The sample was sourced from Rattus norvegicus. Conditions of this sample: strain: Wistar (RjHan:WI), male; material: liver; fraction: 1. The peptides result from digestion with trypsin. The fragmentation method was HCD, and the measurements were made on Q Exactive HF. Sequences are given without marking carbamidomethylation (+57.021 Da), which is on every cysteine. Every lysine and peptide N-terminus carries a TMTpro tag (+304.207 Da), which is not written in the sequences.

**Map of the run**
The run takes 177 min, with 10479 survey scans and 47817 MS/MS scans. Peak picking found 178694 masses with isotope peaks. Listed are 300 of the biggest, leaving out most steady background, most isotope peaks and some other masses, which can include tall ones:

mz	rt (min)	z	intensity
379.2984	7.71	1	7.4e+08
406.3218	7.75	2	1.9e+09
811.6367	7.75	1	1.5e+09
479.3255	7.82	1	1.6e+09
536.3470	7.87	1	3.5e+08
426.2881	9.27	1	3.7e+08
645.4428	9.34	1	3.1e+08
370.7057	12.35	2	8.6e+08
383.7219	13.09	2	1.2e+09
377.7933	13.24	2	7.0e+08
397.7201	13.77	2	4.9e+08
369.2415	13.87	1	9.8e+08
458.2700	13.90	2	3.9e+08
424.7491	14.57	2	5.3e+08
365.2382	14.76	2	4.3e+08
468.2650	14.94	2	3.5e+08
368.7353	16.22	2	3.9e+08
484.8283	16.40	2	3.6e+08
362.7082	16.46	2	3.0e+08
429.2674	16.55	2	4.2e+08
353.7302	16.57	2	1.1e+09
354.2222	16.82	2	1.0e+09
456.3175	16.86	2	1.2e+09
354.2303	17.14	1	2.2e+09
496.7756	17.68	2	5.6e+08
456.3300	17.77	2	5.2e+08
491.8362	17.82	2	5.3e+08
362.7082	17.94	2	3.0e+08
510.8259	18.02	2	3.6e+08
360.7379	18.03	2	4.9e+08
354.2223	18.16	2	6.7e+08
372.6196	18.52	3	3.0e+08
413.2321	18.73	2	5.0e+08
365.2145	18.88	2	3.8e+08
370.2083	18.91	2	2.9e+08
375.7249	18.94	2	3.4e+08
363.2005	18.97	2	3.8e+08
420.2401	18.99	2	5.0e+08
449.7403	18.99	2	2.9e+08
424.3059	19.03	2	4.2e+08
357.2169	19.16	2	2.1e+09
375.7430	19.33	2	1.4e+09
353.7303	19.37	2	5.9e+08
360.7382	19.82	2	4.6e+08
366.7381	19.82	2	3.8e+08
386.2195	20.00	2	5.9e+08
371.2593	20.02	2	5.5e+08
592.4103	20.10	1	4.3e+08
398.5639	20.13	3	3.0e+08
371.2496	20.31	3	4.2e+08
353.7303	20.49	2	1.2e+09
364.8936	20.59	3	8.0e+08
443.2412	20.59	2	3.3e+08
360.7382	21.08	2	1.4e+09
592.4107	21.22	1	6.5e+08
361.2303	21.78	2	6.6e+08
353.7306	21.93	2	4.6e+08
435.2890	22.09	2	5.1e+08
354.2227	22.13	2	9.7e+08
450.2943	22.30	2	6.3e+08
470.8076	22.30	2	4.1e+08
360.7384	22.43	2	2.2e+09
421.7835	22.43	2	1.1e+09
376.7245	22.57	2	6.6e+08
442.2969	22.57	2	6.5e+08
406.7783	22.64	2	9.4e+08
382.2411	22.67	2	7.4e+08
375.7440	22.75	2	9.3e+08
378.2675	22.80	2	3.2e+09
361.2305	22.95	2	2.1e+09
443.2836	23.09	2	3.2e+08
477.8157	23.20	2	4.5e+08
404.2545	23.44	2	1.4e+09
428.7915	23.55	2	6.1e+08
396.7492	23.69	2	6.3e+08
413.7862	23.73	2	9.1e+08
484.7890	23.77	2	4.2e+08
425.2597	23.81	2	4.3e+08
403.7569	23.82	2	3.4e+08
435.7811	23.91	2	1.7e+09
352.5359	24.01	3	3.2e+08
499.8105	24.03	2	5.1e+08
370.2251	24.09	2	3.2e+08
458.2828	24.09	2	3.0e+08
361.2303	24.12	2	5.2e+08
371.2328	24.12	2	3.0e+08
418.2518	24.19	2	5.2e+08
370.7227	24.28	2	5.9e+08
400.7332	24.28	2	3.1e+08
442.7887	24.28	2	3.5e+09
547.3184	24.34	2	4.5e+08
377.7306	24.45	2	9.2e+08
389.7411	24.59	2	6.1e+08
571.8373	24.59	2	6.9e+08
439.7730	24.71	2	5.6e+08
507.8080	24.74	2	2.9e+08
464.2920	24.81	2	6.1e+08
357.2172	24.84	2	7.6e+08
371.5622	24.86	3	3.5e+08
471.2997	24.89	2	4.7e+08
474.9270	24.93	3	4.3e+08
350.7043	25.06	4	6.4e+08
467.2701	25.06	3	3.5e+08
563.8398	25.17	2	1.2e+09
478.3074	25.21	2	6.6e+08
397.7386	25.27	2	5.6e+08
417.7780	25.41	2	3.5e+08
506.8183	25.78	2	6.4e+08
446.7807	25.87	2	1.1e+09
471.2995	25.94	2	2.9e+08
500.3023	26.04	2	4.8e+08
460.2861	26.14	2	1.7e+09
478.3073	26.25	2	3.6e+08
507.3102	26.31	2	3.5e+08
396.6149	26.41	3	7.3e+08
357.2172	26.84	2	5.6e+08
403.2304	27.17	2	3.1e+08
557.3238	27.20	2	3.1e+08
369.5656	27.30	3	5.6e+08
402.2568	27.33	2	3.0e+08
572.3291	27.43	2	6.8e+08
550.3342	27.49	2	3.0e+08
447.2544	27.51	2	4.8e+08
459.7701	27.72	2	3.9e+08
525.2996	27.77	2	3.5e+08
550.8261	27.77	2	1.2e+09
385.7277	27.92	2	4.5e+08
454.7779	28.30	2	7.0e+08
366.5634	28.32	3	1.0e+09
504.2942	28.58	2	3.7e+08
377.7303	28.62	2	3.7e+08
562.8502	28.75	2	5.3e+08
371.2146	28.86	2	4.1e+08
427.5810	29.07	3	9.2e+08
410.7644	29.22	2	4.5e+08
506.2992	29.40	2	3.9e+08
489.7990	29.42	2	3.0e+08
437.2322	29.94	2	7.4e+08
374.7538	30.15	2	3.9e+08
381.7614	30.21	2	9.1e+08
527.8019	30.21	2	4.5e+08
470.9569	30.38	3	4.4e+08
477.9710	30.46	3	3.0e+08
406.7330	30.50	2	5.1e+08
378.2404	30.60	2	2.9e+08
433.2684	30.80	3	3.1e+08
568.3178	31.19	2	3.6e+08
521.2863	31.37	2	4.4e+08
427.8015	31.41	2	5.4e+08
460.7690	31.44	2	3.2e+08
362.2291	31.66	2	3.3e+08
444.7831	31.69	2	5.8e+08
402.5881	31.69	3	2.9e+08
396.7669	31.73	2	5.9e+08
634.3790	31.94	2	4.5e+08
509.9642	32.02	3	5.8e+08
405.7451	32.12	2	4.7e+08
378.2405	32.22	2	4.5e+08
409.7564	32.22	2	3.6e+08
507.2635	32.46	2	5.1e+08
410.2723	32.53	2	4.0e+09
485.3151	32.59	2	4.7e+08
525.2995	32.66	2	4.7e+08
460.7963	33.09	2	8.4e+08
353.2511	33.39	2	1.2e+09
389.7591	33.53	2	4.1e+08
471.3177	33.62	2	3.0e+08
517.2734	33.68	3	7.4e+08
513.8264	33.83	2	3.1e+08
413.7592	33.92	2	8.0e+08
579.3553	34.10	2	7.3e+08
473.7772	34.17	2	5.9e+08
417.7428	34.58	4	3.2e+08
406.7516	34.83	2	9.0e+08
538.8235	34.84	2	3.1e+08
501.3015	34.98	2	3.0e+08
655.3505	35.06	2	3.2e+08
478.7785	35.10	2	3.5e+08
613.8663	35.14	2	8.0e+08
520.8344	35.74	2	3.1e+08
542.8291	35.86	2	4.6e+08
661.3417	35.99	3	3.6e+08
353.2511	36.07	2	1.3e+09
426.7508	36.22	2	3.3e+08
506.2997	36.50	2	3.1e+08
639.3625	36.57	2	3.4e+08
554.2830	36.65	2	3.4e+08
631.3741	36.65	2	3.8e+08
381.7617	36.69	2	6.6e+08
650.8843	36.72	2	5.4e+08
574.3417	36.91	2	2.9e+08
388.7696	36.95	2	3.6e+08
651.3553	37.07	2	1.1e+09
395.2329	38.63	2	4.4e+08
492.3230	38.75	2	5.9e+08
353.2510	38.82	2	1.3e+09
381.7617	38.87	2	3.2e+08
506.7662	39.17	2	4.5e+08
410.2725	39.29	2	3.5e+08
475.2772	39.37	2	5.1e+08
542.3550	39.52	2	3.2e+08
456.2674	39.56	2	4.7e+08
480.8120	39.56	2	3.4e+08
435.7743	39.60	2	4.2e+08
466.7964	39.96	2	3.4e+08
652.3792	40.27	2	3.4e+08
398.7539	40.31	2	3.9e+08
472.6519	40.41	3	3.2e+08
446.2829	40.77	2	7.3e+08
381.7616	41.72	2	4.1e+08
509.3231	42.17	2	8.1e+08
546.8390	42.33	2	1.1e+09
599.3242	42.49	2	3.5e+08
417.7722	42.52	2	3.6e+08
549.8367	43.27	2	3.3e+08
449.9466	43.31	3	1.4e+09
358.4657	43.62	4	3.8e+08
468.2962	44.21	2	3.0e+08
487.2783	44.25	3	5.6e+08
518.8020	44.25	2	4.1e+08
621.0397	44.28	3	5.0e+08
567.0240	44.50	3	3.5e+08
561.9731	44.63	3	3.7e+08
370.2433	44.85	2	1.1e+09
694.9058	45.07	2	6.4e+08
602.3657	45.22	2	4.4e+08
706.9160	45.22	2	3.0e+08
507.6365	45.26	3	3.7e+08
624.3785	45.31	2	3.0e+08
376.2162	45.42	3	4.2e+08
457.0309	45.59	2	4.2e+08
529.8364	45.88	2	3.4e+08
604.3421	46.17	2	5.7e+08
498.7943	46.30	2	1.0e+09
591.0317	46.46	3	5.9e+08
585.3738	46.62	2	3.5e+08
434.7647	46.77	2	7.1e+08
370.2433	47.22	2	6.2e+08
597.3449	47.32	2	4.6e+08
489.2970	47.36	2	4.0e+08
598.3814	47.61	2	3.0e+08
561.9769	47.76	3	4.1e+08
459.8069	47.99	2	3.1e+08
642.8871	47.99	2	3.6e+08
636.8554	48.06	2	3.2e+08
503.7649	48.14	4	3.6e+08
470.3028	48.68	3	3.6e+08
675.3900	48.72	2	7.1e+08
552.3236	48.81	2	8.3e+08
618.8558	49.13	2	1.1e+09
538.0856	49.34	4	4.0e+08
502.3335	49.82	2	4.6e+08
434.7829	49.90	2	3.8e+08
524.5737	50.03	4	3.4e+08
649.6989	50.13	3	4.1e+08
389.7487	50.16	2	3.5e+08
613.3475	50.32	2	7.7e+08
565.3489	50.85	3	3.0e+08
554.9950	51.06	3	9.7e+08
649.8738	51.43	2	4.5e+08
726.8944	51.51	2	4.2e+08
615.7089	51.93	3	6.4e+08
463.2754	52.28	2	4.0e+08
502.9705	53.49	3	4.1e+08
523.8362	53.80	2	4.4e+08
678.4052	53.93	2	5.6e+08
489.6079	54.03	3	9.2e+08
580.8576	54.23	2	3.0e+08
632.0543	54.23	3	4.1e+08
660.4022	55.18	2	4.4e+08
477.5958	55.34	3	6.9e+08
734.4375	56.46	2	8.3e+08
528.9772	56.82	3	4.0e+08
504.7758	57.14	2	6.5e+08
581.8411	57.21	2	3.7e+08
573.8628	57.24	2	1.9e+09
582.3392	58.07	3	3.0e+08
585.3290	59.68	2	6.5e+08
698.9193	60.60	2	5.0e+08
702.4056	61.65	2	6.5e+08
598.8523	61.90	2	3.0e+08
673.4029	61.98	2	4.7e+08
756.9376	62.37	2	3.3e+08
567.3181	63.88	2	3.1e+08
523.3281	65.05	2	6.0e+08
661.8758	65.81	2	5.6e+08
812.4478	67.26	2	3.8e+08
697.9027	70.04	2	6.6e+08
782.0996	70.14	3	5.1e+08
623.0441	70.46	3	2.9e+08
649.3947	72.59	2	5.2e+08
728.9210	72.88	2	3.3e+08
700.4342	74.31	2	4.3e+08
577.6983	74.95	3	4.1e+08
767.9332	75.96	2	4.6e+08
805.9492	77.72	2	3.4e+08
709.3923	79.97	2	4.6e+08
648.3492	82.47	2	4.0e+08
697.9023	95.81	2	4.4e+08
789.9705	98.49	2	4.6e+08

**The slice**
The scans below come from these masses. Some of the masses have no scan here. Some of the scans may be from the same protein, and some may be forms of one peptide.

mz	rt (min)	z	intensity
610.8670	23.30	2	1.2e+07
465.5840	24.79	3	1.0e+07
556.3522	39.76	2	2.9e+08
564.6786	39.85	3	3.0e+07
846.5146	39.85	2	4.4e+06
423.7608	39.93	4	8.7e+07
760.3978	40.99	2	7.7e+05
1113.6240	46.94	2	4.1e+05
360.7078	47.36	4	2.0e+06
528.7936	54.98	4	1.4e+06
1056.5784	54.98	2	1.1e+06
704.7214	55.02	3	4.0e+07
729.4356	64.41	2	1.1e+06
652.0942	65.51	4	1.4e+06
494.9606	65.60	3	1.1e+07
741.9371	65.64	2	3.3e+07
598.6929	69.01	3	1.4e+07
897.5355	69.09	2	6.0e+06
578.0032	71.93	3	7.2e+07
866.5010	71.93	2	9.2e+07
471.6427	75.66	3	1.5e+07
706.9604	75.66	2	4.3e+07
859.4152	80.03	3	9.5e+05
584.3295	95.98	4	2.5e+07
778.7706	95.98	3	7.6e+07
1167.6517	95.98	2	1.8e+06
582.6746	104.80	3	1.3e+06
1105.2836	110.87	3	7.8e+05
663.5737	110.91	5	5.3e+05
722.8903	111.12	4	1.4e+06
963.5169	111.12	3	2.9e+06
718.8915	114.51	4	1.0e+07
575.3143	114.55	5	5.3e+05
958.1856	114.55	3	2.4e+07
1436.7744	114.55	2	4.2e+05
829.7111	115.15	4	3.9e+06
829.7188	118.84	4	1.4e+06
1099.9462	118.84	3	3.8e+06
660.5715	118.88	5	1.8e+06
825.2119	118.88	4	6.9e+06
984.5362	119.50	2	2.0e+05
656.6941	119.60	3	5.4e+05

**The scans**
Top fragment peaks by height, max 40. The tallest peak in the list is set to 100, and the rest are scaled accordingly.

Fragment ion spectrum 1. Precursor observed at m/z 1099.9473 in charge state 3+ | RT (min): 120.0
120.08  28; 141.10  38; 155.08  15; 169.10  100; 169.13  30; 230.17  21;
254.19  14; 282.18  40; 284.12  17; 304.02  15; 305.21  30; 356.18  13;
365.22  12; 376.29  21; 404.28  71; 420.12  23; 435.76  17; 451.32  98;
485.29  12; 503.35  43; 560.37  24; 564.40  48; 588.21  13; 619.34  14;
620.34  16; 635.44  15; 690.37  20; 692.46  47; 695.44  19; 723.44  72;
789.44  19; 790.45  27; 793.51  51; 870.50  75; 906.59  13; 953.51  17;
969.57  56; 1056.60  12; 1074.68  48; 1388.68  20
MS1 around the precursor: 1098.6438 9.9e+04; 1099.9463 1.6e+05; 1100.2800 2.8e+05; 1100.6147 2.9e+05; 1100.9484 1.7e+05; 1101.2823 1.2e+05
First choice: VVGYFVSGCDPAIMGIGPVPAITGALK
Est. probability: 99%
Assignments: 120.08 immonium F, 141.10 PA-CO internal, 155.08 GP internal, 169.10 PA internal, 282.18 PAI internal, 284.12 DPA internal, 305.21 intact tag, 365.22 PVPA internal, 376.29 a1, 404.28 b1, 420.12 SGCD internal, 451.32 y1, 503.35 b2, 560.37 b3, 564.40 y2, 635.44 y3, 692.46 y4, 695.44 a4, 723.44 b4, 793.51 y5, 870.50 b5, 906.59 y6, 969.57 b6, 1056.60 b7, 1074.68 y8, 1388.68 b10

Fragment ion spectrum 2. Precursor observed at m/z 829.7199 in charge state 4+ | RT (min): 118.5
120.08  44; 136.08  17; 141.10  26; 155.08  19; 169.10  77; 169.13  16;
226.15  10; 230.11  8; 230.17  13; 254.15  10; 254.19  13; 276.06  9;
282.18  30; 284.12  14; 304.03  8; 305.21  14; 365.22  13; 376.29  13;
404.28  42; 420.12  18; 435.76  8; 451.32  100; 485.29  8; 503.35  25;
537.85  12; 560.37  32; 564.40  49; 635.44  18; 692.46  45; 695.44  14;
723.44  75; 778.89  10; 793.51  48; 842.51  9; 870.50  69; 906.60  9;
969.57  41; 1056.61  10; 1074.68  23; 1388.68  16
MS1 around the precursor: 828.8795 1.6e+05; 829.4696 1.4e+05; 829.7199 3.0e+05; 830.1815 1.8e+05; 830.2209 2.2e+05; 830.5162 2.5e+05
First choice: VVGYFVSGCDPAIM[Oxidation]GIGPVPAITGALK via the M+2 peak
Est. probability: 90%
Assignments: 120.08 immonium F, 136.08 immonium Y, 141.10 PA-CO internal, 155.08 GP internal, 169.10 PA internal, 230.11 TGA internal, 254.15 GPV internal, 276.06 CD internal, 282.18 PAI internal, 284.12 DPA internal, 305.21 intact tag, 365.22 PVPA internal, 376.29 a1, 404.28 b1, 420.12 SGCD internal, 451.32 y1, 503.35 b2, 537.85 y8^2, 560.37 b3, 564.40 y2, 635.44 y3, 692.46 y4, 695.44 a4, 723.44 b4, 793.51 y5, 842.51 a5, 870.50 b5, 906.60 y6, 969.57 b6, 1056.61 b7, 1074.68 y8, 1388.68 b10

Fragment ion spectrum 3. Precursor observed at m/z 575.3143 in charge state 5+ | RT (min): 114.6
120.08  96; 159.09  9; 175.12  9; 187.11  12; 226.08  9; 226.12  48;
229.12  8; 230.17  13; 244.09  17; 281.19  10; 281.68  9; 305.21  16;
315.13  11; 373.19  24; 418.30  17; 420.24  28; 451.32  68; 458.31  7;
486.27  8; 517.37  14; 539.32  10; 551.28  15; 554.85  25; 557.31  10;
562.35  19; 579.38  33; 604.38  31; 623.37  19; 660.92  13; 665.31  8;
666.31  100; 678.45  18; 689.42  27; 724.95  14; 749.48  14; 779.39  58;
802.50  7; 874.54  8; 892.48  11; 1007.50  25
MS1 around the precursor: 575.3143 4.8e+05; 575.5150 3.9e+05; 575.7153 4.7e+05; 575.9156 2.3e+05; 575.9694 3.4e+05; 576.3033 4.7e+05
First choice: DMDLIDVNEAFAPQFLAVQK
Est. probability: 99%
Assignments: 120.08 immonium F, 226.08 NE-H2O internal, 226.12 PQ internal, 229.12 DL internal, 244.09 NE internal, 281.68 y2-NH3^2, 305.21 intact tag, 315.13 NEA internal, 373.19 PQF internal, 420.24 b1, 451.32 y1, 486.27 PQFL internal, 551.28 b2, 557.31 PQFLA internal, 562.35 y2-NH3, 579.38 y2, 666.31 b3, 678.45 y3, 749.48 y4, 779.39 b4, 892.48 b5, 1007.50 b6

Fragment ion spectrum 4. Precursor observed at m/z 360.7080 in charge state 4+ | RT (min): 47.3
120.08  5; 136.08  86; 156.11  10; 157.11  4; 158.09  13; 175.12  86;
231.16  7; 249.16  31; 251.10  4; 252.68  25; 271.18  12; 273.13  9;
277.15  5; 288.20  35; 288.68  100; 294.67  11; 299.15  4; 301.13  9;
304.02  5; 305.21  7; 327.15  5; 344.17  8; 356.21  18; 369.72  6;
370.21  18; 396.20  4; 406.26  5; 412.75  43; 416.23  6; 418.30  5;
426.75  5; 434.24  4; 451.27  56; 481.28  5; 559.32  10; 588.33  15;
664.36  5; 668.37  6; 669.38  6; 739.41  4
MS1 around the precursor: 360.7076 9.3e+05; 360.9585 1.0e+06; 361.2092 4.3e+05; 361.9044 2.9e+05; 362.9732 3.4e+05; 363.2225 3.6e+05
First choice: RDYLHYIR
Est. probability: 99%
Assignments: 136.08 immonium Y, 157.11 y1-H2O, 158.09 y1-NH3, 175.12 y1, 231.16 b1^2, 249.16 YL-CO internal, 271.18 y2-NH3, 273.13 HY-CO internal, 277.15 YL internal, 288.20 y2, 288.68 b2^2, 294.67 y4^2, 301.13 HY internal, 305.21 intact tag, 356.21 precursor-H2O^4, 370.21 b3^2, 426.75 b4^2, 434.24 y3-NH3, 451.27 y3, 559.32 b2-NH3, 588.33 y4, 739.41 b3

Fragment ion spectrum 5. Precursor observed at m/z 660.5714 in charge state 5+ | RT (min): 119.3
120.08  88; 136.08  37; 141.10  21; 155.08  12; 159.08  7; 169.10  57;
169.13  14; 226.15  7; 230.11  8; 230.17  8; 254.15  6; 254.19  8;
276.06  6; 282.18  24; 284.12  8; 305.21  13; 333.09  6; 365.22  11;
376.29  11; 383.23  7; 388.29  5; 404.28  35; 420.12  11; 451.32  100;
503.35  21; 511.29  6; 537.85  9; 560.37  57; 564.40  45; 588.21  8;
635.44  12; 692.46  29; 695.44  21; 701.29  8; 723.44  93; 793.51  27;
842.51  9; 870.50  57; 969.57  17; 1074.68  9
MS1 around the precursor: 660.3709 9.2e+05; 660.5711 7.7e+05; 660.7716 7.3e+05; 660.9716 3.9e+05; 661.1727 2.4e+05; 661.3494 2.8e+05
First choice: VVGYFVSGCDPAIMGIGPVPAITGALK via the M+1 peak
Est. probability: 90%
Assignments: 120.08 immonium F, 136.08 immonium Y, 141.10 PA-CO internal, 155.08 GP internal, 159.08 TG internal, 169.10 PA internal, 230.11 TGA internal, 254.15 GPV internal, 276.06 CD internal, 282.18 PAI internal, 284.12 DPA internal, 305.21 intact tag, 333.09 GCD internal, 365.22 PVPA internal, 376.29 a1, 383.23 PAIT internal, 404.28 b1, 420.12 SGCD internal, 451.32 y1, 503.35 b2, 511.29 PAITGA internal, 537.85 y8^2, 560.37 b3, 564.40 y2, 635.44 y3, 692.46 y4, 695.44 a4, 723.44 b4, 793.51 y5, 842.51 a5, 870.50 b5, 969.57 b6, 1074.68 y8

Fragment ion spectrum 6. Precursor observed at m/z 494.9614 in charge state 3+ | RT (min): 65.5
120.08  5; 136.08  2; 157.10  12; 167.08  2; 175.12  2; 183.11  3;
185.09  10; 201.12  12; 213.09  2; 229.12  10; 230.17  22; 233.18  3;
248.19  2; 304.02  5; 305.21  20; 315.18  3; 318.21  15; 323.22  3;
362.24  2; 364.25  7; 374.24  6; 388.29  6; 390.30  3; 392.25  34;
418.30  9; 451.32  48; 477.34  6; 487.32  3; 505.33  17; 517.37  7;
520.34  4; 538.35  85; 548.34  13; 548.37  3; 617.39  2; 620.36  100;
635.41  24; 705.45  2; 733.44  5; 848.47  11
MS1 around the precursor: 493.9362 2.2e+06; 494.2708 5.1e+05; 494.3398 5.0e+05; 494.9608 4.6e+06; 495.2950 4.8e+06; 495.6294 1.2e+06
First choice: SLDLDPSK
Est. probability: 99%
Assignments: 157.10 PS-CO internal, 167.08 PS-H2O internal, 185.09 PS internal, 201.12 LD-CO internal, 213.09 DP internal, 229.12 LD internal, 305.21 intact tag, 318.21 y3^2, 364.25 a1, 392.25 b1, 451.32 y1, 477.34 a2, 487.32 b2-H2O, 505.33 b2, 520.34 y2-H2O, 538.35 y2, 617.39 y3-H2O, 620.36 b3, 635.41 y3, 705.45 a4, 733.44 b4, 848.47 b5

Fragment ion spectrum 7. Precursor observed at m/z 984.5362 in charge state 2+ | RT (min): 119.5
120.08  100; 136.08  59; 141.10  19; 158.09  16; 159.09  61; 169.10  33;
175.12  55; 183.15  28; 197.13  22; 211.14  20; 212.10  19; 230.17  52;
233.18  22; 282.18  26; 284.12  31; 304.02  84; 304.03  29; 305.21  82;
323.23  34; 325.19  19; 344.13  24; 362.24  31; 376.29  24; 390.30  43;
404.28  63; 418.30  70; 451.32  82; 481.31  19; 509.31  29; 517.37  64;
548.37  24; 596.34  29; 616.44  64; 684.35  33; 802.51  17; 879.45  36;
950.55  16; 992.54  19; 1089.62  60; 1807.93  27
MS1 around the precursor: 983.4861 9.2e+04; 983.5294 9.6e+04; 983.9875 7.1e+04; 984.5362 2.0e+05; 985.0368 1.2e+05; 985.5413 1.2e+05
First choice: GFSPADIFVQWLQR
Est. probability: 90%
Assignments: 120.08 immonium F, 158.09 y1-NH3, 159.09 immonium W, 175.12 y1, 284.12 PAD internal, 305.21 intact tag, 362.24 b1, 481.31 a2, 509.31 b2, 596.34 b3, 879.45 b6, 992.54 b7, 1089.62 y8

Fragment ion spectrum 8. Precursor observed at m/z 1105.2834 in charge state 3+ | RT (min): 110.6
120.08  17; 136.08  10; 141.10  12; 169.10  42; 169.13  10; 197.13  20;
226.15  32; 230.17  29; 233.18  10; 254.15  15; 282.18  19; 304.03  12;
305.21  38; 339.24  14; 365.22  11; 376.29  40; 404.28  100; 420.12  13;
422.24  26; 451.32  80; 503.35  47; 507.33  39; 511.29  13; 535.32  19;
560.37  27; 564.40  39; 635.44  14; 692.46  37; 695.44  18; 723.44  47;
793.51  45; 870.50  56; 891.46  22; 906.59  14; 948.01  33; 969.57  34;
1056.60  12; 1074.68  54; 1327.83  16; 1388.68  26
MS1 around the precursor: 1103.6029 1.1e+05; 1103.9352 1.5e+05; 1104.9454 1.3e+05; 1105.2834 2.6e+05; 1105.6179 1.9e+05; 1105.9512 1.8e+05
Against scan 1, this peptide measures about 16.01 Da heavier. The peaks in common include that scan's b10, y1, y2, y3, y4, y5, y6 and y8.
First choice: VVGYFVSGCDPAIM[Oxidation]GIGPVPAITGALK
Est. probability: 99%
Assignments: 120.08 immonium F, 136.08 immonium Y, 141.10 PA-CO internal, 169.10 PA internal, 169.13 PV-CO internal, 197.13 PV internal, 254.15 GPV internal, 282.18 PAI internal, 305.21 intact tag, 365.22 PVPA internal, 376.29 a1, 404.28 b1, 420.12 SGCD internal, 451.32 y1, 503.35 b2, 511.29 PAITGA internal, 560.37 b3, 564.40 y2, 635.44 y3, 692.46 y4, 695.44 a4, 723.44 b4, 793.51 y5, 870.50 b5, 906.59 y6, 969.57 b6, 1056.60 b7, 1074.68 y8, 1327.83 y11, 1388.68 b10

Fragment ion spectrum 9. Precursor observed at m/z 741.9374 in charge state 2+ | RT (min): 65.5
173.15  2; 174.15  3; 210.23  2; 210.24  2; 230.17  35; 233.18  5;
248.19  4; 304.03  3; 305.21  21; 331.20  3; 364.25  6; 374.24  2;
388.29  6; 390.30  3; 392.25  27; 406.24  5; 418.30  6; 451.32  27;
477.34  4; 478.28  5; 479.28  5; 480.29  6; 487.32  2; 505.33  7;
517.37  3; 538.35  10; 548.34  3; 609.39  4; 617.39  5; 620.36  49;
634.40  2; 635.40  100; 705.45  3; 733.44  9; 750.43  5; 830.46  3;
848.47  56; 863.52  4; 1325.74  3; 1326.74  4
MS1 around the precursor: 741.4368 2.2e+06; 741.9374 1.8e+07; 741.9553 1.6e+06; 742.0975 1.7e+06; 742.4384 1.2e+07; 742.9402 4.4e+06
Same neutral mass as scan 6, in a different charge state and at about the same time. Recurring here: that scan's b1, b2, b3, b4, b5, y1, y2 and y3.
First choice: SLDLDPSK
Est. probability: 99%
Assignments: 305.21 intact tag, 364.25 a1, 392.25 b1, 451.32 y1, 477.34 a2, 487.32 b2-H2O, 505.33 b2, 538.35 y2, 617.39 y3-H2O, 620.36 b3, 635.40 y3, 705.45 a4, 733.44 b4, 750.43 y4, 830.46 b5-H2O, 848.47 b5, 863.52 y5

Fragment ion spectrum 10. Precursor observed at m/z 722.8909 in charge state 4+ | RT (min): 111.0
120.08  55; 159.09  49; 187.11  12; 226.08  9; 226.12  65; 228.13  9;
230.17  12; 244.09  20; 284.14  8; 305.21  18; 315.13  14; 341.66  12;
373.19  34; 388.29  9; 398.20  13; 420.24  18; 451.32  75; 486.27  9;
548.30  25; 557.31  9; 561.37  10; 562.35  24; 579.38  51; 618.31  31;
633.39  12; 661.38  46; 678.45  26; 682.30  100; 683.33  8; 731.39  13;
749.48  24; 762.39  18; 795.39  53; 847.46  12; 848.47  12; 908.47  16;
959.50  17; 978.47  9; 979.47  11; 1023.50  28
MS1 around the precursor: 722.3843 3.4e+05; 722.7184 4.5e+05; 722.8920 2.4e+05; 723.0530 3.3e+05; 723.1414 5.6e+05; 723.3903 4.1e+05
Relative to scan 3, the neutral mass is about 16.00 Da heavier. Shared peaks include that scan's b1, y1, y2, y3 and y4. Shifted by that mass: that scan's b3 to 682.30, b4 to 795.39, b5 to 908.47, b6 to 1023.50.
First choice: DM[Oxidation]DLIDVNEAFAPQFLAVQK
Est. probability: 90%
Assignments: 120.08 immonium F, 226.08 NE-H2O internal, 226.12 PQ internal, 228.13 VQ internal, 244.09 NE internal, 305.21 intact tag, 315.13 NEA internal, 373.19 PQF internal, 420.24 b1, 451.32 y1, 486.27 PQFL internal, 557.31 PQFLA internal, 561.37 y2-H2O, 562.35 y2-NH3, 579.38 y2, 618.31 b3-CH4SO, 678.45 y3, 682.30 b3, 731.39 b4-CH4SO, 749.48 y4, 795.39 b4, 908.47 b5, 959.50 b6-CH4SO, 1023.50 b6

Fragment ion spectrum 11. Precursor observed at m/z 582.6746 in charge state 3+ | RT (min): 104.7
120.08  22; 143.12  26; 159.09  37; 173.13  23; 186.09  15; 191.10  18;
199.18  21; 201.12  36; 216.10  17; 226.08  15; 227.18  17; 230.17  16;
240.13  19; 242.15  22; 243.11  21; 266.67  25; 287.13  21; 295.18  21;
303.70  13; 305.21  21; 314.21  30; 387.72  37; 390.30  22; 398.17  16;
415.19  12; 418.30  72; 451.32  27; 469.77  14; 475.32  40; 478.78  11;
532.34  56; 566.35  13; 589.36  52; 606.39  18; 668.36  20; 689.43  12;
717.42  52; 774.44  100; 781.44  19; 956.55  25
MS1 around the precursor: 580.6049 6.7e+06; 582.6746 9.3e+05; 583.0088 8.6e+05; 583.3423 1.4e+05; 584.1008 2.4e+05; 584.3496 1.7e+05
First choice: IGGGQGISLIIQNTA
Est. probability: 99%
Assignments: 173.13 IS-CO internal, 186.09 GQ internal, 191.10 y2, 199.18 LI-CO internal, 201.12 IS internal, 216.10 NT internal, 227.18 LI internal, 242.15 IQ internal, 243.11 QN internal, 287.13 y3-H2O, 305.21 intact tag, 314.21 ISL internal, 390.30 a1, 415.19 y4-H2O, 418.30 b1, 475.32 b2, 532.34 b3, 589.36 b4, 689.43 a5, 717.42 b5, 774.44 b6, 956.55 b8-H2O

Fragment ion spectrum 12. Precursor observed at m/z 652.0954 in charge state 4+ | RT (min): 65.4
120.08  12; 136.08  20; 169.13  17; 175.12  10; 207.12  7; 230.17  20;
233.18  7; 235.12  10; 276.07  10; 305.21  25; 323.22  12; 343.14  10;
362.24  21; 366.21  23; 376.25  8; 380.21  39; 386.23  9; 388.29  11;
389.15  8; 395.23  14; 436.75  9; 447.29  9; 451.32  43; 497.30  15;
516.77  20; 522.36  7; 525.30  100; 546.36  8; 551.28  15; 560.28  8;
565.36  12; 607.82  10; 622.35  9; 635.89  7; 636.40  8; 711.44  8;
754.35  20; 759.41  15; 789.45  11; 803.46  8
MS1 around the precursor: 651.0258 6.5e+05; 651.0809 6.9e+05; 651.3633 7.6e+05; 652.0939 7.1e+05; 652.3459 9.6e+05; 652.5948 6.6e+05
First choice: GYPHLCSICDLPVHSNK
Est. probability: 99%
Assignments: 136.08 immonium Y, 207.12 PH-CO internal, 235.12 PH internal, 276.07 CD internal, 305.21 intact tag, 362.24 b1, 380.21 b4^2, 386.23 y4-H2O^2, 389.15 ICD internal, 395.23 y4^2, 436.75 b5^2, 451.32 y1, 497.30 a2, 516.77 b6^2, 525.30 b2, 551.28 b7-H2O^2, 560.28 b7^2, 565.36 y2, 607.82 b8-H2O^2, 622.35 b3, 754.35 b10^2, 759.41 b4, 789.45 y4

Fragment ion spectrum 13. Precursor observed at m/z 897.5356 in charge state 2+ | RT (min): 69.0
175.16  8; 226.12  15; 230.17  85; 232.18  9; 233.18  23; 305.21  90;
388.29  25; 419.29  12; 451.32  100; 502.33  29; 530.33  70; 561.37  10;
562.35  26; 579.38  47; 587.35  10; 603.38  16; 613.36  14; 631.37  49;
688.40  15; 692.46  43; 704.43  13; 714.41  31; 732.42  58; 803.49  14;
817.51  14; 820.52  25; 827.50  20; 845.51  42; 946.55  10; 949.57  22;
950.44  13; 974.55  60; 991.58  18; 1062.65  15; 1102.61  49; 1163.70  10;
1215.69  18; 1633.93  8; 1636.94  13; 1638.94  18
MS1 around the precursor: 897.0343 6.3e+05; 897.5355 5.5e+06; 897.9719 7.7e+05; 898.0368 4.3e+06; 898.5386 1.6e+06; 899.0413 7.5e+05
First choice: PQTTLEQLQK
Est. probability: 99%
Assignments: 305.21 intact tag, 451.32 y1, 502.33 a2, 530.33 b2, 561.37 y2-H2O, 562.35 y2-NH3, 579.38 y2, 603.38 a3, 613.36 b3-H2O, 631.37 b3, 688.40 y9-NH3^2, 692.46 y3, 704.43 a4, 714.41 b4-H2O, 732.42 b4, 803.49 y4-NH3, 817.51 a5, 820.52 y4, 827.50 b5-H2O, 845.51 b5, 946.55 a6, 949.57 y5, 974.55 b6, 1062.65 y6, 1102.61 b7, 1163.70 y7, 1215.69 b8

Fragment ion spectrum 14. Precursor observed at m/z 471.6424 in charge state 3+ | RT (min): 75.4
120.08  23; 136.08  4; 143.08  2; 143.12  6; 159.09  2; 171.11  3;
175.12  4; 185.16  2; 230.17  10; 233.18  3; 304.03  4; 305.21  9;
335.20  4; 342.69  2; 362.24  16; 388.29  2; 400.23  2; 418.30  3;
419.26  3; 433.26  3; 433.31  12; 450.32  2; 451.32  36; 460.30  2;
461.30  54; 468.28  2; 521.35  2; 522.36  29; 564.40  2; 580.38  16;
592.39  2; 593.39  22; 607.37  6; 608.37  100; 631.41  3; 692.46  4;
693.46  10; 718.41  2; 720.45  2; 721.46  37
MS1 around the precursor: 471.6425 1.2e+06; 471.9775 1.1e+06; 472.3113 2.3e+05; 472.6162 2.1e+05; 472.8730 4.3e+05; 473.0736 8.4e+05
First choice: GVFIVAAK
Est. probability: 99%
Assignments: 120.08 immonium F, 143.08 AA internal, 143.12 VA-CO internal, 171.11 VA internal, 305.21 intact tag, 362.24 b1, 433.31 a2, 451.32 y1, 461.30 b2, 522.36 y2, 580.38 a3, 593.39 y3, 608.37 b3, 692.46 y4, 693.46 a4, 721.46 b4

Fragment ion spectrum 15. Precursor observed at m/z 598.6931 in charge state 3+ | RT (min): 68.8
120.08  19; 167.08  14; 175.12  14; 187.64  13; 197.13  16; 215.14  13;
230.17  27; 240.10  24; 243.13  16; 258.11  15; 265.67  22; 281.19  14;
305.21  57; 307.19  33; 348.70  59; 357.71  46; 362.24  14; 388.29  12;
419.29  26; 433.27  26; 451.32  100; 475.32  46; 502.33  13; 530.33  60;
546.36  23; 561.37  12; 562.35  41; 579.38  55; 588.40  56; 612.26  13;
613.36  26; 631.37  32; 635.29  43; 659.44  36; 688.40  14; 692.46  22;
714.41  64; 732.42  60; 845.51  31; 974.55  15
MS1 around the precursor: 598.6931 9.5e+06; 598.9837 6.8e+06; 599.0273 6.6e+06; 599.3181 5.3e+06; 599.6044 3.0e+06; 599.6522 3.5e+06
Same neutral mass as scan 13, in a different charge state and at about the same time. The peaks in common include that scan's b2, b3, b4, b5, b6, y1, y2 and y3.
First choice: PQTTLEQLQK
Est. probability: 99%
Assignments: 197.13 TL-H2O internal, 215.14 TL internal, 240.10 EQ-H2O internal, 243.13 LE internal, 258.11 EQ internal, 305.21 intact tag, 451.32 y1, 502.33 a2, 530.33 b2, 561.37 y2-H2O, 562.35 y2-NH3, 579.38 y2, 613.36 b3-H2O, 631.37 b3, 688.40 y9-NH3^2, 692.46 y3, 714.41 b4-H2O, 732.42 b4, 845.51 b5, 974.55 b6

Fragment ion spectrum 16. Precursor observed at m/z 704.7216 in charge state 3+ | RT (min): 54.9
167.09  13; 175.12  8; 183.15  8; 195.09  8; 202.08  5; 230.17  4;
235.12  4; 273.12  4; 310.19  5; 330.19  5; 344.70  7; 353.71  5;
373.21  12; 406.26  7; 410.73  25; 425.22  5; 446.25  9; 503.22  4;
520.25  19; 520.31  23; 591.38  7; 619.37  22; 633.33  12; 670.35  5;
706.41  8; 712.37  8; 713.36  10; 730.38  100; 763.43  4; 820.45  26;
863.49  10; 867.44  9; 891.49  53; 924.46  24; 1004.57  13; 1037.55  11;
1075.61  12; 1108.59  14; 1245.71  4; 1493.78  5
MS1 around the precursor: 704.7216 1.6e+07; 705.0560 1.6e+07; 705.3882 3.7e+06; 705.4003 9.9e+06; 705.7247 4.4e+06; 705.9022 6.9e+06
First choice: TNVSGGAIALGHPLGGSGSR
Est. probability: 99%
Assignments: 167.09 GH-CO internal, 175.12 y1, 195.09 GH internal, 202.08 SGG internal, 235.12 HP internal, 273.12 SGGA internal, 406.26 b1, 425.22 y9-H2O^2, 503.22 y6-NH3, 520.25 y6, 520.31 b2, 591.38 a3, 619.37 b3, 633.33 y7, 706.41 b4, 712.37 y8-H2O, 713.36 y8-NH3, 730.38 y8, 763.43 b5, 820.45 b6, 863.49 a7, 867.44 y9, 891.49 b7, 924.46 y10, 1004.57 b8, 1037.55 y11, 1075.61 b9, 1108.59 y12, 1245.71 b11, 1493.78 y17

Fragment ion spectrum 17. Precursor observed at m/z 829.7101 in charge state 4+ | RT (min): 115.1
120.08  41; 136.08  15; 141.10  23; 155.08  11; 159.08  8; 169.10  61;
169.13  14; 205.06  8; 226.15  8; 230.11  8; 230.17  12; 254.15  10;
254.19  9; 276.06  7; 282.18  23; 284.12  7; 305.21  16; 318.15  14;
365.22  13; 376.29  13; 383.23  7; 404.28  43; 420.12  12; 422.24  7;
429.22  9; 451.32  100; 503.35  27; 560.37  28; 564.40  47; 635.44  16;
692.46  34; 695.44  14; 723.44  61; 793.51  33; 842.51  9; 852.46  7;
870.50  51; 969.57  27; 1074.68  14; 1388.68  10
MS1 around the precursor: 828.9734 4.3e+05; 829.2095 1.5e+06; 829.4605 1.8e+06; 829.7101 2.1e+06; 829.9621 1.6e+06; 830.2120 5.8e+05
First choice: VVGYFVSGCDPAIM[Oxidation]GIGPVPAITGALK via the M+2 peak
Est. probability: 98%
Assignments: 120.08 immonium F, 136.08 immonium Y, 141.10 PA-CO internal, 155.08 GP internal, 159.08 TG internal, 169.10 PA internal, 205.06 M[Oxidation]G internal, 230.11 TGA internal, 254.15 GPV internal, 276.06 CD internal, 282.18 PAI internal, 284.12 DPA internal, 305.21 intact tag, 318.15 IM[Oxidation]G internal, 365.22 PVPA internal, 376.29 a1, 383.23 PAIT internal, 404.28 b1, 420.12 SGCD internal, 429.22 PAIM[Oxidation] internal, 451.32 y1, 503.35 b2, 560.37 b3, 564.40 y2, 635.44 y3, 692.46 y4, 695.44 a4, 723.44 b4, 793.51 y5, 842.51 a5, 870.50 b5, 969.57 b6, 1074.68 y8, 1388.68 b10

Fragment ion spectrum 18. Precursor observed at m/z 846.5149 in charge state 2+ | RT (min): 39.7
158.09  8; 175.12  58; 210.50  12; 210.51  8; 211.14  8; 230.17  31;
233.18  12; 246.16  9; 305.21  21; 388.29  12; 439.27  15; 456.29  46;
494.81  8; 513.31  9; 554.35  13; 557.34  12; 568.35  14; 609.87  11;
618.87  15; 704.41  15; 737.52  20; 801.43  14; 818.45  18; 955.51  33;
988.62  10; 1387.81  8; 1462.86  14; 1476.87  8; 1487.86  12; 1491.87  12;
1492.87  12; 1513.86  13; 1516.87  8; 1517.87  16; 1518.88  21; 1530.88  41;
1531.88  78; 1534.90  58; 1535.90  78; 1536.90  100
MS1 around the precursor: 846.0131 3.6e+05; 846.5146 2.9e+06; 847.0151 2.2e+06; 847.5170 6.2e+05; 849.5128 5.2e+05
First choice: KHNFTPLAR
Est. probability: 99%
Assignments: 158.09 y1-NH3, 175.12 y1, 246.16 y2, 305.21 intact tag, 439.27 y4-NH3, 456.29 y4, 557.34 y5, 568.35 b4^2, 609.87 b5-H2O^2, 618.87 b5^2, 704.41 y6, 737.52 b1, 801.43 y7-NH3, 818.45 y7, 955.51 y8, 988.62 b3

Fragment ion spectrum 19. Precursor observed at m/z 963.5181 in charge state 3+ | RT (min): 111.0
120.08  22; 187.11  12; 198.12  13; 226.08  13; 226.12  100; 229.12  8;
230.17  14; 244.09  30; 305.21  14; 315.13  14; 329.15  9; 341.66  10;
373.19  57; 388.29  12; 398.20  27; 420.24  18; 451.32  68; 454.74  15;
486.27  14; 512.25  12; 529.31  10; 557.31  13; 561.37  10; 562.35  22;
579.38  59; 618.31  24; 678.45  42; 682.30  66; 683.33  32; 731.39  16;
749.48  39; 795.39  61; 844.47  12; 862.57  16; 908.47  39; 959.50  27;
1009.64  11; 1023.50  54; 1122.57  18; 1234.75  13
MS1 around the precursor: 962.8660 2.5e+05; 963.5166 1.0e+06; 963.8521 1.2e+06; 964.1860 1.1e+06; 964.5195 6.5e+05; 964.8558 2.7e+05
Same neutral mass as scan 10, in a different charge state and at about the same time. The peaks in common include scan 10's b3, b4, b5, b6, y1, y2, y3 and y4.
First choice: DM[Oxidation]DLIDVNEAFAPQFLAVQK
Est. probability: 99%
Assignments: 120.08 immonium F, 198.12 PQ-CO internal, 226.08 NE-H2O internal, 226.12 PQ internal, 229.12 DL internal, 244.09 NE internal, 305.21 intact tag, 315.13 NEA internal, 329.15 DVN internal, 373.19 PQF internal, 420.24 b1, 451.32 y1, 486.27 PQFL internal, 557.31 PQFLA internal, 561.37 y2-H2O, 562.35 y2-NH3, 579.38 y2, 618.31 b3-CH4SO, 678.45 y3, 682.30 b3, 731.39 b4-CH4SO, 749.48 y4, 795.39 b4, 844.47 b5-CH4SO, 862.57 y5, 908.47 b5, 959.50 b6-CH4SO, 1009.64 y6, 1023.50 b6, 1122.57 b7, 1234.75 y8

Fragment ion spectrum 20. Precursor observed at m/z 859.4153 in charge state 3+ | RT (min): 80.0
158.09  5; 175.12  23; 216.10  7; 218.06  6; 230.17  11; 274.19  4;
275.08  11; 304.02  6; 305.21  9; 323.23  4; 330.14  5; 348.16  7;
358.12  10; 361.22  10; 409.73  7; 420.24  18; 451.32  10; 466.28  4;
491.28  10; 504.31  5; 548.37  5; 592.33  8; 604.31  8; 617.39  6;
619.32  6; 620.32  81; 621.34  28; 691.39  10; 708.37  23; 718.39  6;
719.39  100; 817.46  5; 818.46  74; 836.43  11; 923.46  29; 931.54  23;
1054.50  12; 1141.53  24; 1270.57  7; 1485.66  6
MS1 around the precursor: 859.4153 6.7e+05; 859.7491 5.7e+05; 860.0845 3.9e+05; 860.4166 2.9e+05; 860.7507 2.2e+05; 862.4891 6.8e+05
First choice: DAEVVLCGGTESMSQSPYSVR
Est. probability: 99%
Assignments: 158.09 y1-NH3, 175.12 y1, 216.10 SQ internal, 218.06 CG internal, 274.19 y2, 275.08 CGG internal, 305.21 intact tag, 330.14 SPY-H2O internal, 348.16 SPY internal, 361.22 y3, 420.24 b1, 491.28 b2, 592.33 a3, 604.31 y5-NH3, 620.32 b3, 621.34 y5, 691.39 a4, 708.37 y6, 719.39 b4, 818.46 b5, 836.43 y7, 923.46 y8, 931.54 b6, 1054.50 y9, 1141.53 y10, 1270.57 y11, 1485.66 y14

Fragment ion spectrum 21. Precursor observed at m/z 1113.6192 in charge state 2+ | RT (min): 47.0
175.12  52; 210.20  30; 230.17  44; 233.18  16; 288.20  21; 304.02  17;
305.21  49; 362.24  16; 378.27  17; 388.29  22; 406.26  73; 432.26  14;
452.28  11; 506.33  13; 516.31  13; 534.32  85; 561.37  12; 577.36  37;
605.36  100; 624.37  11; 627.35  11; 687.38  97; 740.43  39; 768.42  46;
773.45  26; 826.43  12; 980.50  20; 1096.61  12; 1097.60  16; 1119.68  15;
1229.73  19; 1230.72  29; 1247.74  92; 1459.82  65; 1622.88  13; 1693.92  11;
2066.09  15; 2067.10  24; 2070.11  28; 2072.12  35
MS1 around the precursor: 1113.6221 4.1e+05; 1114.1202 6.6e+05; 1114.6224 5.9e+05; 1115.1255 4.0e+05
First choice: none found

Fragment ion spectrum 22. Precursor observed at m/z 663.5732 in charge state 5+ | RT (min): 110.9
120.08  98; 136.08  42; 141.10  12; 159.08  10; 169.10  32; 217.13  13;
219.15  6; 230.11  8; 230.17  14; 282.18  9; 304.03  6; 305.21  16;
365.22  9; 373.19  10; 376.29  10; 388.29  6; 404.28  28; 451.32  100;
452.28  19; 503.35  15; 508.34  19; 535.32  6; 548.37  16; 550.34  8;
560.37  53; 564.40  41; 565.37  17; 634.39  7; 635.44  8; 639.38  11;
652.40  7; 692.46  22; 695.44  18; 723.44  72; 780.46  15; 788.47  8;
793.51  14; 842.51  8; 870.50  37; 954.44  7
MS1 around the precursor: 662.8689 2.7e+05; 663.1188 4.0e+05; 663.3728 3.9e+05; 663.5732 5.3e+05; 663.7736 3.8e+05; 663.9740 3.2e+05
Same neutral mass as scan 8, in a different charge state and at about the same time. Recurring here: scan 8's b3, b4, b5, y1, y2, y3, y4 and y5.
First choice: VVGYFVSGCDPAIM[Oxidation]GIGPVPAITGALK
Est. probability: 90%
Assignments: 120.08 immonium F, 136.08 immonium Y, 141.10 PA-CO internal, 159.08 TG internal, 169.10 PA internal, 230.11 TGA internal, 282.18 PAI internal, 305.21 intact tag, 365.22 PVPA internal, 376.29 a1, 404.28 b1, 451.32 y1, 503.35 b2, 560.37 b3, 564.40 y2, 635.44 y3, 692.46 y4, 695.44 a4, 723.44 b4, 793.51 y5, 842.51 a5, 870.50 b5

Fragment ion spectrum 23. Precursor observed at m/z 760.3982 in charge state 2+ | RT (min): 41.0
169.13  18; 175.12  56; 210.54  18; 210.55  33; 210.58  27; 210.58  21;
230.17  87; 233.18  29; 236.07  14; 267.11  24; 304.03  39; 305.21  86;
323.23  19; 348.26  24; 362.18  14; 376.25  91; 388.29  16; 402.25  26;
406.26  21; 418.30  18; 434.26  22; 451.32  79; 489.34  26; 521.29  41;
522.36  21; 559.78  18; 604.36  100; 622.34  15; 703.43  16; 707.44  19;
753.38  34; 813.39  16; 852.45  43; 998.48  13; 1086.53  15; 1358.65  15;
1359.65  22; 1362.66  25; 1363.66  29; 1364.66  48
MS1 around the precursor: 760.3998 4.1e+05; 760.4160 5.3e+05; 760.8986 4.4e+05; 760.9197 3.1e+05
First choice: ETSMVHELNR
Est. probability: 99%
Assignments: 175.12 y1, 305.21 intact tag, 402.25 y3, 406.26 a1, 434.26 b1, 559.78 b7^2, 622.34 b3, 753.38 b4, 852.45 b5, 1086.53 y9

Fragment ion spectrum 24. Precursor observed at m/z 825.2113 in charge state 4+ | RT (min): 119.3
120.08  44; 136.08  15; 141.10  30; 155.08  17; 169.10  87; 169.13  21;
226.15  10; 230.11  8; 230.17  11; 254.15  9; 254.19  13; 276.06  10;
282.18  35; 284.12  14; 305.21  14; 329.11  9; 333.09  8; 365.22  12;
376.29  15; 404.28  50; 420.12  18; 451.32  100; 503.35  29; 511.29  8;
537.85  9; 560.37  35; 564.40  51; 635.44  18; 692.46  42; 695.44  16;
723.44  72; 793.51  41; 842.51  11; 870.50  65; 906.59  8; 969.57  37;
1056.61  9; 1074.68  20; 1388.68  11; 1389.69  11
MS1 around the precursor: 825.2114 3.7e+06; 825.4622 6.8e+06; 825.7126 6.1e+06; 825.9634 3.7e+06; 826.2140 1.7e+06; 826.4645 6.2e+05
The same neutral mass as scan 1, in a different charge state. Recurring here: scan 1's b10, y1, y2, y3, y4, y5, y6 and y8.
First choice: VVGYFVSGCDPAIMGIGPVPAITGALK
Est. probability: 99%
Assignments: 120.08 immonium F, 136.08 immonium Y, 141.10 PA-CO internal, 155.08 GP internal, 169.10 PA internal, 230.11 TGA internal, 254.15 GPV internal, 276.06 CD internal, 282.18 PAI internal, 284.12 DPA internal, 305.21 intact tag, 333.09 GCD internal, 365.22 PVPA internal, 376.29 a1, 404.28 b1, 420.12 SGCD internal, 451.32 y1, 503.35 b2, 511.29 PAITGA internal, 537.85 y8^2, 560.37 b3, 564.40 y2, 635.44 y3, 692.46 y4, 695.44 a4, 723.44 b4, 793.51 y5, 842.51 a5, 870.50 b5, 906.59 y6, 969.57 b6, 1056.61 b7, 1074.68 y8, 1388.68 b10, 1389.69 b10+i

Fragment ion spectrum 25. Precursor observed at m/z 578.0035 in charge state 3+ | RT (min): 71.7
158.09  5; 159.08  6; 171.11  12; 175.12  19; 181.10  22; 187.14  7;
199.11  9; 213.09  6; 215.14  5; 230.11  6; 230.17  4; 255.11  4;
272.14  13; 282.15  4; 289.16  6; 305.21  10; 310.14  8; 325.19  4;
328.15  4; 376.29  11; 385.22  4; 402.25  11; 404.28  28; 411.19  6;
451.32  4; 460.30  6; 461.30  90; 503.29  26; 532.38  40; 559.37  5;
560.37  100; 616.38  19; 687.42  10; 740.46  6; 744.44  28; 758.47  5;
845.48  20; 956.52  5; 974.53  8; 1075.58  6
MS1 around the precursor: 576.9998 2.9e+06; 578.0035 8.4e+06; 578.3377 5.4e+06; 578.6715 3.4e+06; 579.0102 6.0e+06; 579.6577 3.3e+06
First choice: VGVPTETGALTLNR
Est. probability: 99%
Assignments: 158.09 y1-NH3, 159.08 TG internal, 171.11 PT-CO internal, 175.12 y1, 181.10 PT-H2O internal, 187.14 LT-CO internal, 199.11 PT internal, 215.14 LT internal, 230.11 TGA internal, 272.14 y2-NH3, 289.16 y2, 305.21 intact tag, 310.14 PTE-H2O internal, 328.15 PTE internal, 376.29 a1, 385.22 y3-NH3, 402.25 y3, 404.28 b1, 461.30 b2, 503.29 y4, 532.38 a3, 560.37 b3, 616.38 y5, 687.42 y6, 740.46 b5-H2O, 744.44 y7, 758.47 b5, 845.48 y8, 956.52 y9-H2O, 974.53 y9, 1075.58 y10

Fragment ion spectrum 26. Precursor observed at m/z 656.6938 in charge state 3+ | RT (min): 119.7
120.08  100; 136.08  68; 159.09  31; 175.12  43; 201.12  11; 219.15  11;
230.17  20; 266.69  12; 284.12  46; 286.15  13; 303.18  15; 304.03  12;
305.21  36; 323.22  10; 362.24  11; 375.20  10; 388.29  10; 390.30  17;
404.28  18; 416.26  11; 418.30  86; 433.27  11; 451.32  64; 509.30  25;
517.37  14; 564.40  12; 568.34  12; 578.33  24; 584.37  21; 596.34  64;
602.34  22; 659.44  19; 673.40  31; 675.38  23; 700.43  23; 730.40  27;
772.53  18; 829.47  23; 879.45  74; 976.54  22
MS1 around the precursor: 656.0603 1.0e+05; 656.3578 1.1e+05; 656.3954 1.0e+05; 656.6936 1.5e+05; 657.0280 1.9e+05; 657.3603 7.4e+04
The same neutral mass as scan 7, in a different charge state and at about the same time. Shared peaks include that scan's b1, b2, b3, b6 and y1.
First choice: GFSPADIFVQWLQR
Est. probability: 99%
Assignments: 120.08 immonium F, 159.09 immonium W, 175.12 y1, 284.12 PAD internal, 286.15 y2-NH3, 303.18 y2, 305.21 intact tag, 362.24 b1, 375.20 FVQ internal, 416.26 y3, 509.30 b2, 568.34 a3, 578.33 b3-H2O, 596.34 b3, 602.34 y4, 675.38 b4-H2O, 730.40 y5, 829.47 y6, 879.45 b6, 976.54 y7

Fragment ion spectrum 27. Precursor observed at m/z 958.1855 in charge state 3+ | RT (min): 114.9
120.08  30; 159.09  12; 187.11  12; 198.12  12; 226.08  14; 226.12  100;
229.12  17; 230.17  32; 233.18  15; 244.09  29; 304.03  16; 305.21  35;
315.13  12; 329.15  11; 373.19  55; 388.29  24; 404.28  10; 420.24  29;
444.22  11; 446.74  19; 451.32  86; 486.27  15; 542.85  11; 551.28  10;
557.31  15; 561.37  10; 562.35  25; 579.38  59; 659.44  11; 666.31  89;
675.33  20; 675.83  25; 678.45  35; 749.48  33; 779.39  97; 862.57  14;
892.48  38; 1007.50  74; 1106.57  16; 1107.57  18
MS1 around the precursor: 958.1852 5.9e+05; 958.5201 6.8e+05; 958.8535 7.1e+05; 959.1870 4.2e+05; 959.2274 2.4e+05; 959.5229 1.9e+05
The same neutral mass as scan 3, in a different charge state and at about the same time. Recurring here: scan 3's b3, b4, b5, b6, y1, y2, y3 and y4.
First choice: DMDLIDVNEAFAPQFLAVQK
Est. probability: 99%
Assignments: 120.08 immonium F, 198.12 PQ-CO internal, 226.08 NE-H2O internal, 226.12 PQ internal, 229.12 DL internal, 244.09 NE internal, 305.21 intact tag, 315.13 NEA internal, 329.15 DVN internal, 373.19 PQF internal, 420.24 b1, 444.22 FAPQ internal, 451.32 y1, 486.27 PQFL internal, 551.28 b2, 557.31 PQFLA internal, 561.37 y2-H2O, 562.35 y2-NH3, 579.38 y2, 666.31 b3, 678.45 y3, 749.48 y4, 779.39 b4, 862.57 y5, 892.48 b5, 1007.50 b6, 1106.57 b7, 1107.57 b7+i

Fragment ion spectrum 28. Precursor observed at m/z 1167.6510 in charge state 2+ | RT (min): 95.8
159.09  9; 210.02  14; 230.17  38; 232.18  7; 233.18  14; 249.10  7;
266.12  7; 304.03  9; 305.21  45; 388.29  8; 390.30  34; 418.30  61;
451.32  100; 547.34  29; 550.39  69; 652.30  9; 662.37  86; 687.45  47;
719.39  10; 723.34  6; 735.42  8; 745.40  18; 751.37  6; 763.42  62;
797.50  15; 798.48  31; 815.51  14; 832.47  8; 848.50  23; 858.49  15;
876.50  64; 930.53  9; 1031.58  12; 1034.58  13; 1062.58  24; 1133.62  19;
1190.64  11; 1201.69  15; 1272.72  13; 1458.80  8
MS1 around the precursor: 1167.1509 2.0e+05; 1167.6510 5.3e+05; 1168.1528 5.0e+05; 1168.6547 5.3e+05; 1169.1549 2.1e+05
First choice: LEDTLWAGLTDQHVK
Est. probability: 99%
Assignments: 159.09 immonium W, 266.12 QH internal, 305.21 intact tag, 390.30 a1, 418.30 b1, 451.32 y1, 547.34 b2, 550.39 y2, 662.37 b3, 687.45 y3, 735.42 a4, 745.40 b4-H2O, 763.42 b4, 797.50 y4-H2O, 798.48 y4-NH3, 815.51 y4, 848.50 a5, 858.49 b5-H2O, 876.50 b5, 930.53 y5, 1031.58 y6, 1034.58 a6, 1062.58 b6, 1133.62 b7, 1190.64 b8, 1201.69 y8, 1272.72 y9, 1458.80 y10

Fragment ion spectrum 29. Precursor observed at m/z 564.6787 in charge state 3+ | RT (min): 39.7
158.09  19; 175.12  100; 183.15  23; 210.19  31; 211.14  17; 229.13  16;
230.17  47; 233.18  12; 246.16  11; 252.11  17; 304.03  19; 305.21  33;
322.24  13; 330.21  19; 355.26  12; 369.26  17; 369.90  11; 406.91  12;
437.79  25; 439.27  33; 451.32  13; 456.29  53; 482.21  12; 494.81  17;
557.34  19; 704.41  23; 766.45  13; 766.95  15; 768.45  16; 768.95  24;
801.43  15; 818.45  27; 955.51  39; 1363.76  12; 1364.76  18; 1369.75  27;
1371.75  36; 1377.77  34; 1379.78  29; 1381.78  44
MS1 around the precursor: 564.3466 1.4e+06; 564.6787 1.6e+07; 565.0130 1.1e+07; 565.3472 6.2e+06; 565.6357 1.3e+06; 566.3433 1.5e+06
Same neutral mass as scan 18, at another charge and at about the same time. Shared peaks include that scan's y1, y2, y4, y5, y6, y7 and y8.
First choice: KHNFTPLAR
Est. probability: 99%
Assignments: 158.09 y1-NH3, 175.12 y1, 183.15 PL-CO internal, 211.14 PL internal, 229.13 y2-NH3, 246.16 y2, 252.11 HN internal, 305.21 intact tag, 369.26 b1^2, 437.79 b2^2, 439.27 y4-NH3, 456.29 y4, 494.81 b3^2, 557.34 y5, 704.41 y6, 801.43 y7-NH3, 818.45 y7, 955.51 y8

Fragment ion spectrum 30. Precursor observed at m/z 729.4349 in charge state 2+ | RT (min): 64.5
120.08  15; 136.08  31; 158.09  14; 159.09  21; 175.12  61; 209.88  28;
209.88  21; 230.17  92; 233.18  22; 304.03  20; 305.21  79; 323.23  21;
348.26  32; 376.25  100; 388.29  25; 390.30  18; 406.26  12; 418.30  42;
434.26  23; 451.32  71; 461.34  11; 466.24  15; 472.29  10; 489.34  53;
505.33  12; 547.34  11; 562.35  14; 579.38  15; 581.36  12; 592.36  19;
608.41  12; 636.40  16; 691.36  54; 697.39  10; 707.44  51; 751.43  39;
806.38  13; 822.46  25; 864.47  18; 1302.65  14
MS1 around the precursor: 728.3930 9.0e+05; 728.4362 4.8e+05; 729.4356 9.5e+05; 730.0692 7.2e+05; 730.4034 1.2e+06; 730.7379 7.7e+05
First choice: ALFN[Deamidated]GAQK
Est. probability: 99%
Assignments: 120.08 immonium F, 305.21 intact tag, 348.26 a1, 376.25 b1, 451.32 y1, 461.34 a2, 489.34 b2, 562.35 y2-NH3, 579.38 y2, 608.41 a3, 636.40 b3, 707.44 y4, 751.43 b4, 822.46 y5

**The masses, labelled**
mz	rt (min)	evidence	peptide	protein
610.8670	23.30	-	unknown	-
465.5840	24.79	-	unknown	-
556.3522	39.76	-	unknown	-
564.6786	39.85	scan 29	KHNFTPLAR	Acaa2
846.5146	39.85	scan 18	KHNFTPLAR	Acaa2
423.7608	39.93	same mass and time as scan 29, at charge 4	KHNFTPLAR	Acaa2
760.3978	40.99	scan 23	ETSMVHELNR	Sec61a1
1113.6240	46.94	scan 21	unknown	-
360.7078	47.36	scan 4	RDYLHYIR	Rps11
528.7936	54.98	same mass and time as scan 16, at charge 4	TNVSGGAIALGHPLGGSGSR	Acaa2
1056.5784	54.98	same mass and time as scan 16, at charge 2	TNVSGGAIALGHPLGGSGSR	Acaa2
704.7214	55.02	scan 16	TNVSGGAIALGHPLGGSGSR	Acaa2
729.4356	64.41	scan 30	ALFN[Deamidated]GAQK	Sec61a1
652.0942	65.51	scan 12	GYPHLCSICDLPVHSNK	Matr3
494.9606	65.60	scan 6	SLDLDPSK	Acaa2
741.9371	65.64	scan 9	SLDLDPSK	Acaa2
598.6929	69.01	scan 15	PQTTLEQLQK	a variant or close relative of Acaa2
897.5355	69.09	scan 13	PQTTLEQLQK	a variant or close relative of Acaa2
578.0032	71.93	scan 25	VGVPTETGALTLNR	Acaa2
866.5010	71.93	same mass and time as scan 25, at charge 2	VGVPTETGALTLNR	Acaa2
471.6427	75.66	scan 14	GVFIVAAK	Acaa2
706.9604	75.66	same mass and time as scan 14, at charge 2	GVFIVAAK	Acaa2
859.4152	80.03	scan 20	DAEVVLCGGTESMSQSPYSVR	Acaa2
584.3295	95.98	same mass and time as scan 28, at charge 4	LEDTLWAGLTDQHVK	Acaa2
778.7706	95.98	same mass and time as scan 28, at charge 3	LEDTLWAGLTDQHVK	Acaa2
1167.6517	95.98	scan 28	LEDTLWAGLTDQHVK	Acaa2
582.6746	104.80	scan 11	IGGGQGISLIIQNTA	Acaa2
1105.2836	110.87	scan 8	VVGYFVSGCDPAIM[Oxidation]GIGPVPAITGALK	Acaa2
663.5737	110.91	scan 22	VVGYFVSGCDPAIM[Oxidation]GIGPVPAITGALK	Acaa2
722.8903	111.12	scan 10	DM[Oxidation]DLIDVNEAFAPQFLAVQK	Acaa2
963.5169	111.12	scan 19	DM[Oxidation]DLIDVNEAFAPQFLAVQK	Acaa2
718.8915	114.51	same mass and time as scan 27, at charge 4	DMDLIDVNEAFAPQFLAVQK	Acaa2
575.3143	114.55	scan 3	DMDLIDVNEAFAPQFLAVQK	Acaa2
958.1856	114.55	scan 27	DMDLIDVNEAFAPQFLAVQK	Acaa2
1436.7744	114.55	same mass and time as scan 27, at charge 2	DMDLIDVNEAFAPQFLAVQK	Acaa2
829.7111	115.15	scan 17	VVGYFVSGCDPAIM[Oxidation]GIGPVPAITGALK via the M+2 peak	Acaa2
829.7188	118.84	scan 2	VVGYFVSGCDPAIM[Oxidation]GIGPVPAITGALK via the M+2 peak	Acaa2
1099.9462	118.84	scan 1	VVGYFVSGCDPAIMGIGPVPAITGALK	Acaa2
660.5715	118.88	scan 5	VVGYFVSGCDPAIMGIGPVPAITGALK via the M+1 peak	Acaa2
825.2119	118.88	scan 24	VVGYFVSGCDPAIMGIGPVPAITGALK	Acaa2
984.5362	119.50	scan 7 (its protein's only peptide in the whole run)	GFSPADIFVQWLQR	Igh-6 (rests on one peptide)
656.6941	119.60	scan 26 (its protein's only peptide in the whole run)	GFSPADIFVQWLQR	Igh-6 (rests on one peptide)

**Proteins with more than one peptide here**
- Scans 1, 2, 3, 5, 6, 8, 9, 10, 11, 13, 14, 15, 16, 17, 18, 19, 20, 22, 24, 25, 27, 28 and 29: 11 peptides of 3-ketoacyl-CoA thiolase, mitochondrial (Acaa2, P13437) or of its close relatives.
- Scans 23 and 30: 2 peptides of Protein transport protein Sec61 subunit alpha isoform 1 (Sec61a1, P61621). These scans cover residues 110-117 and 406-415 of its 476 residues.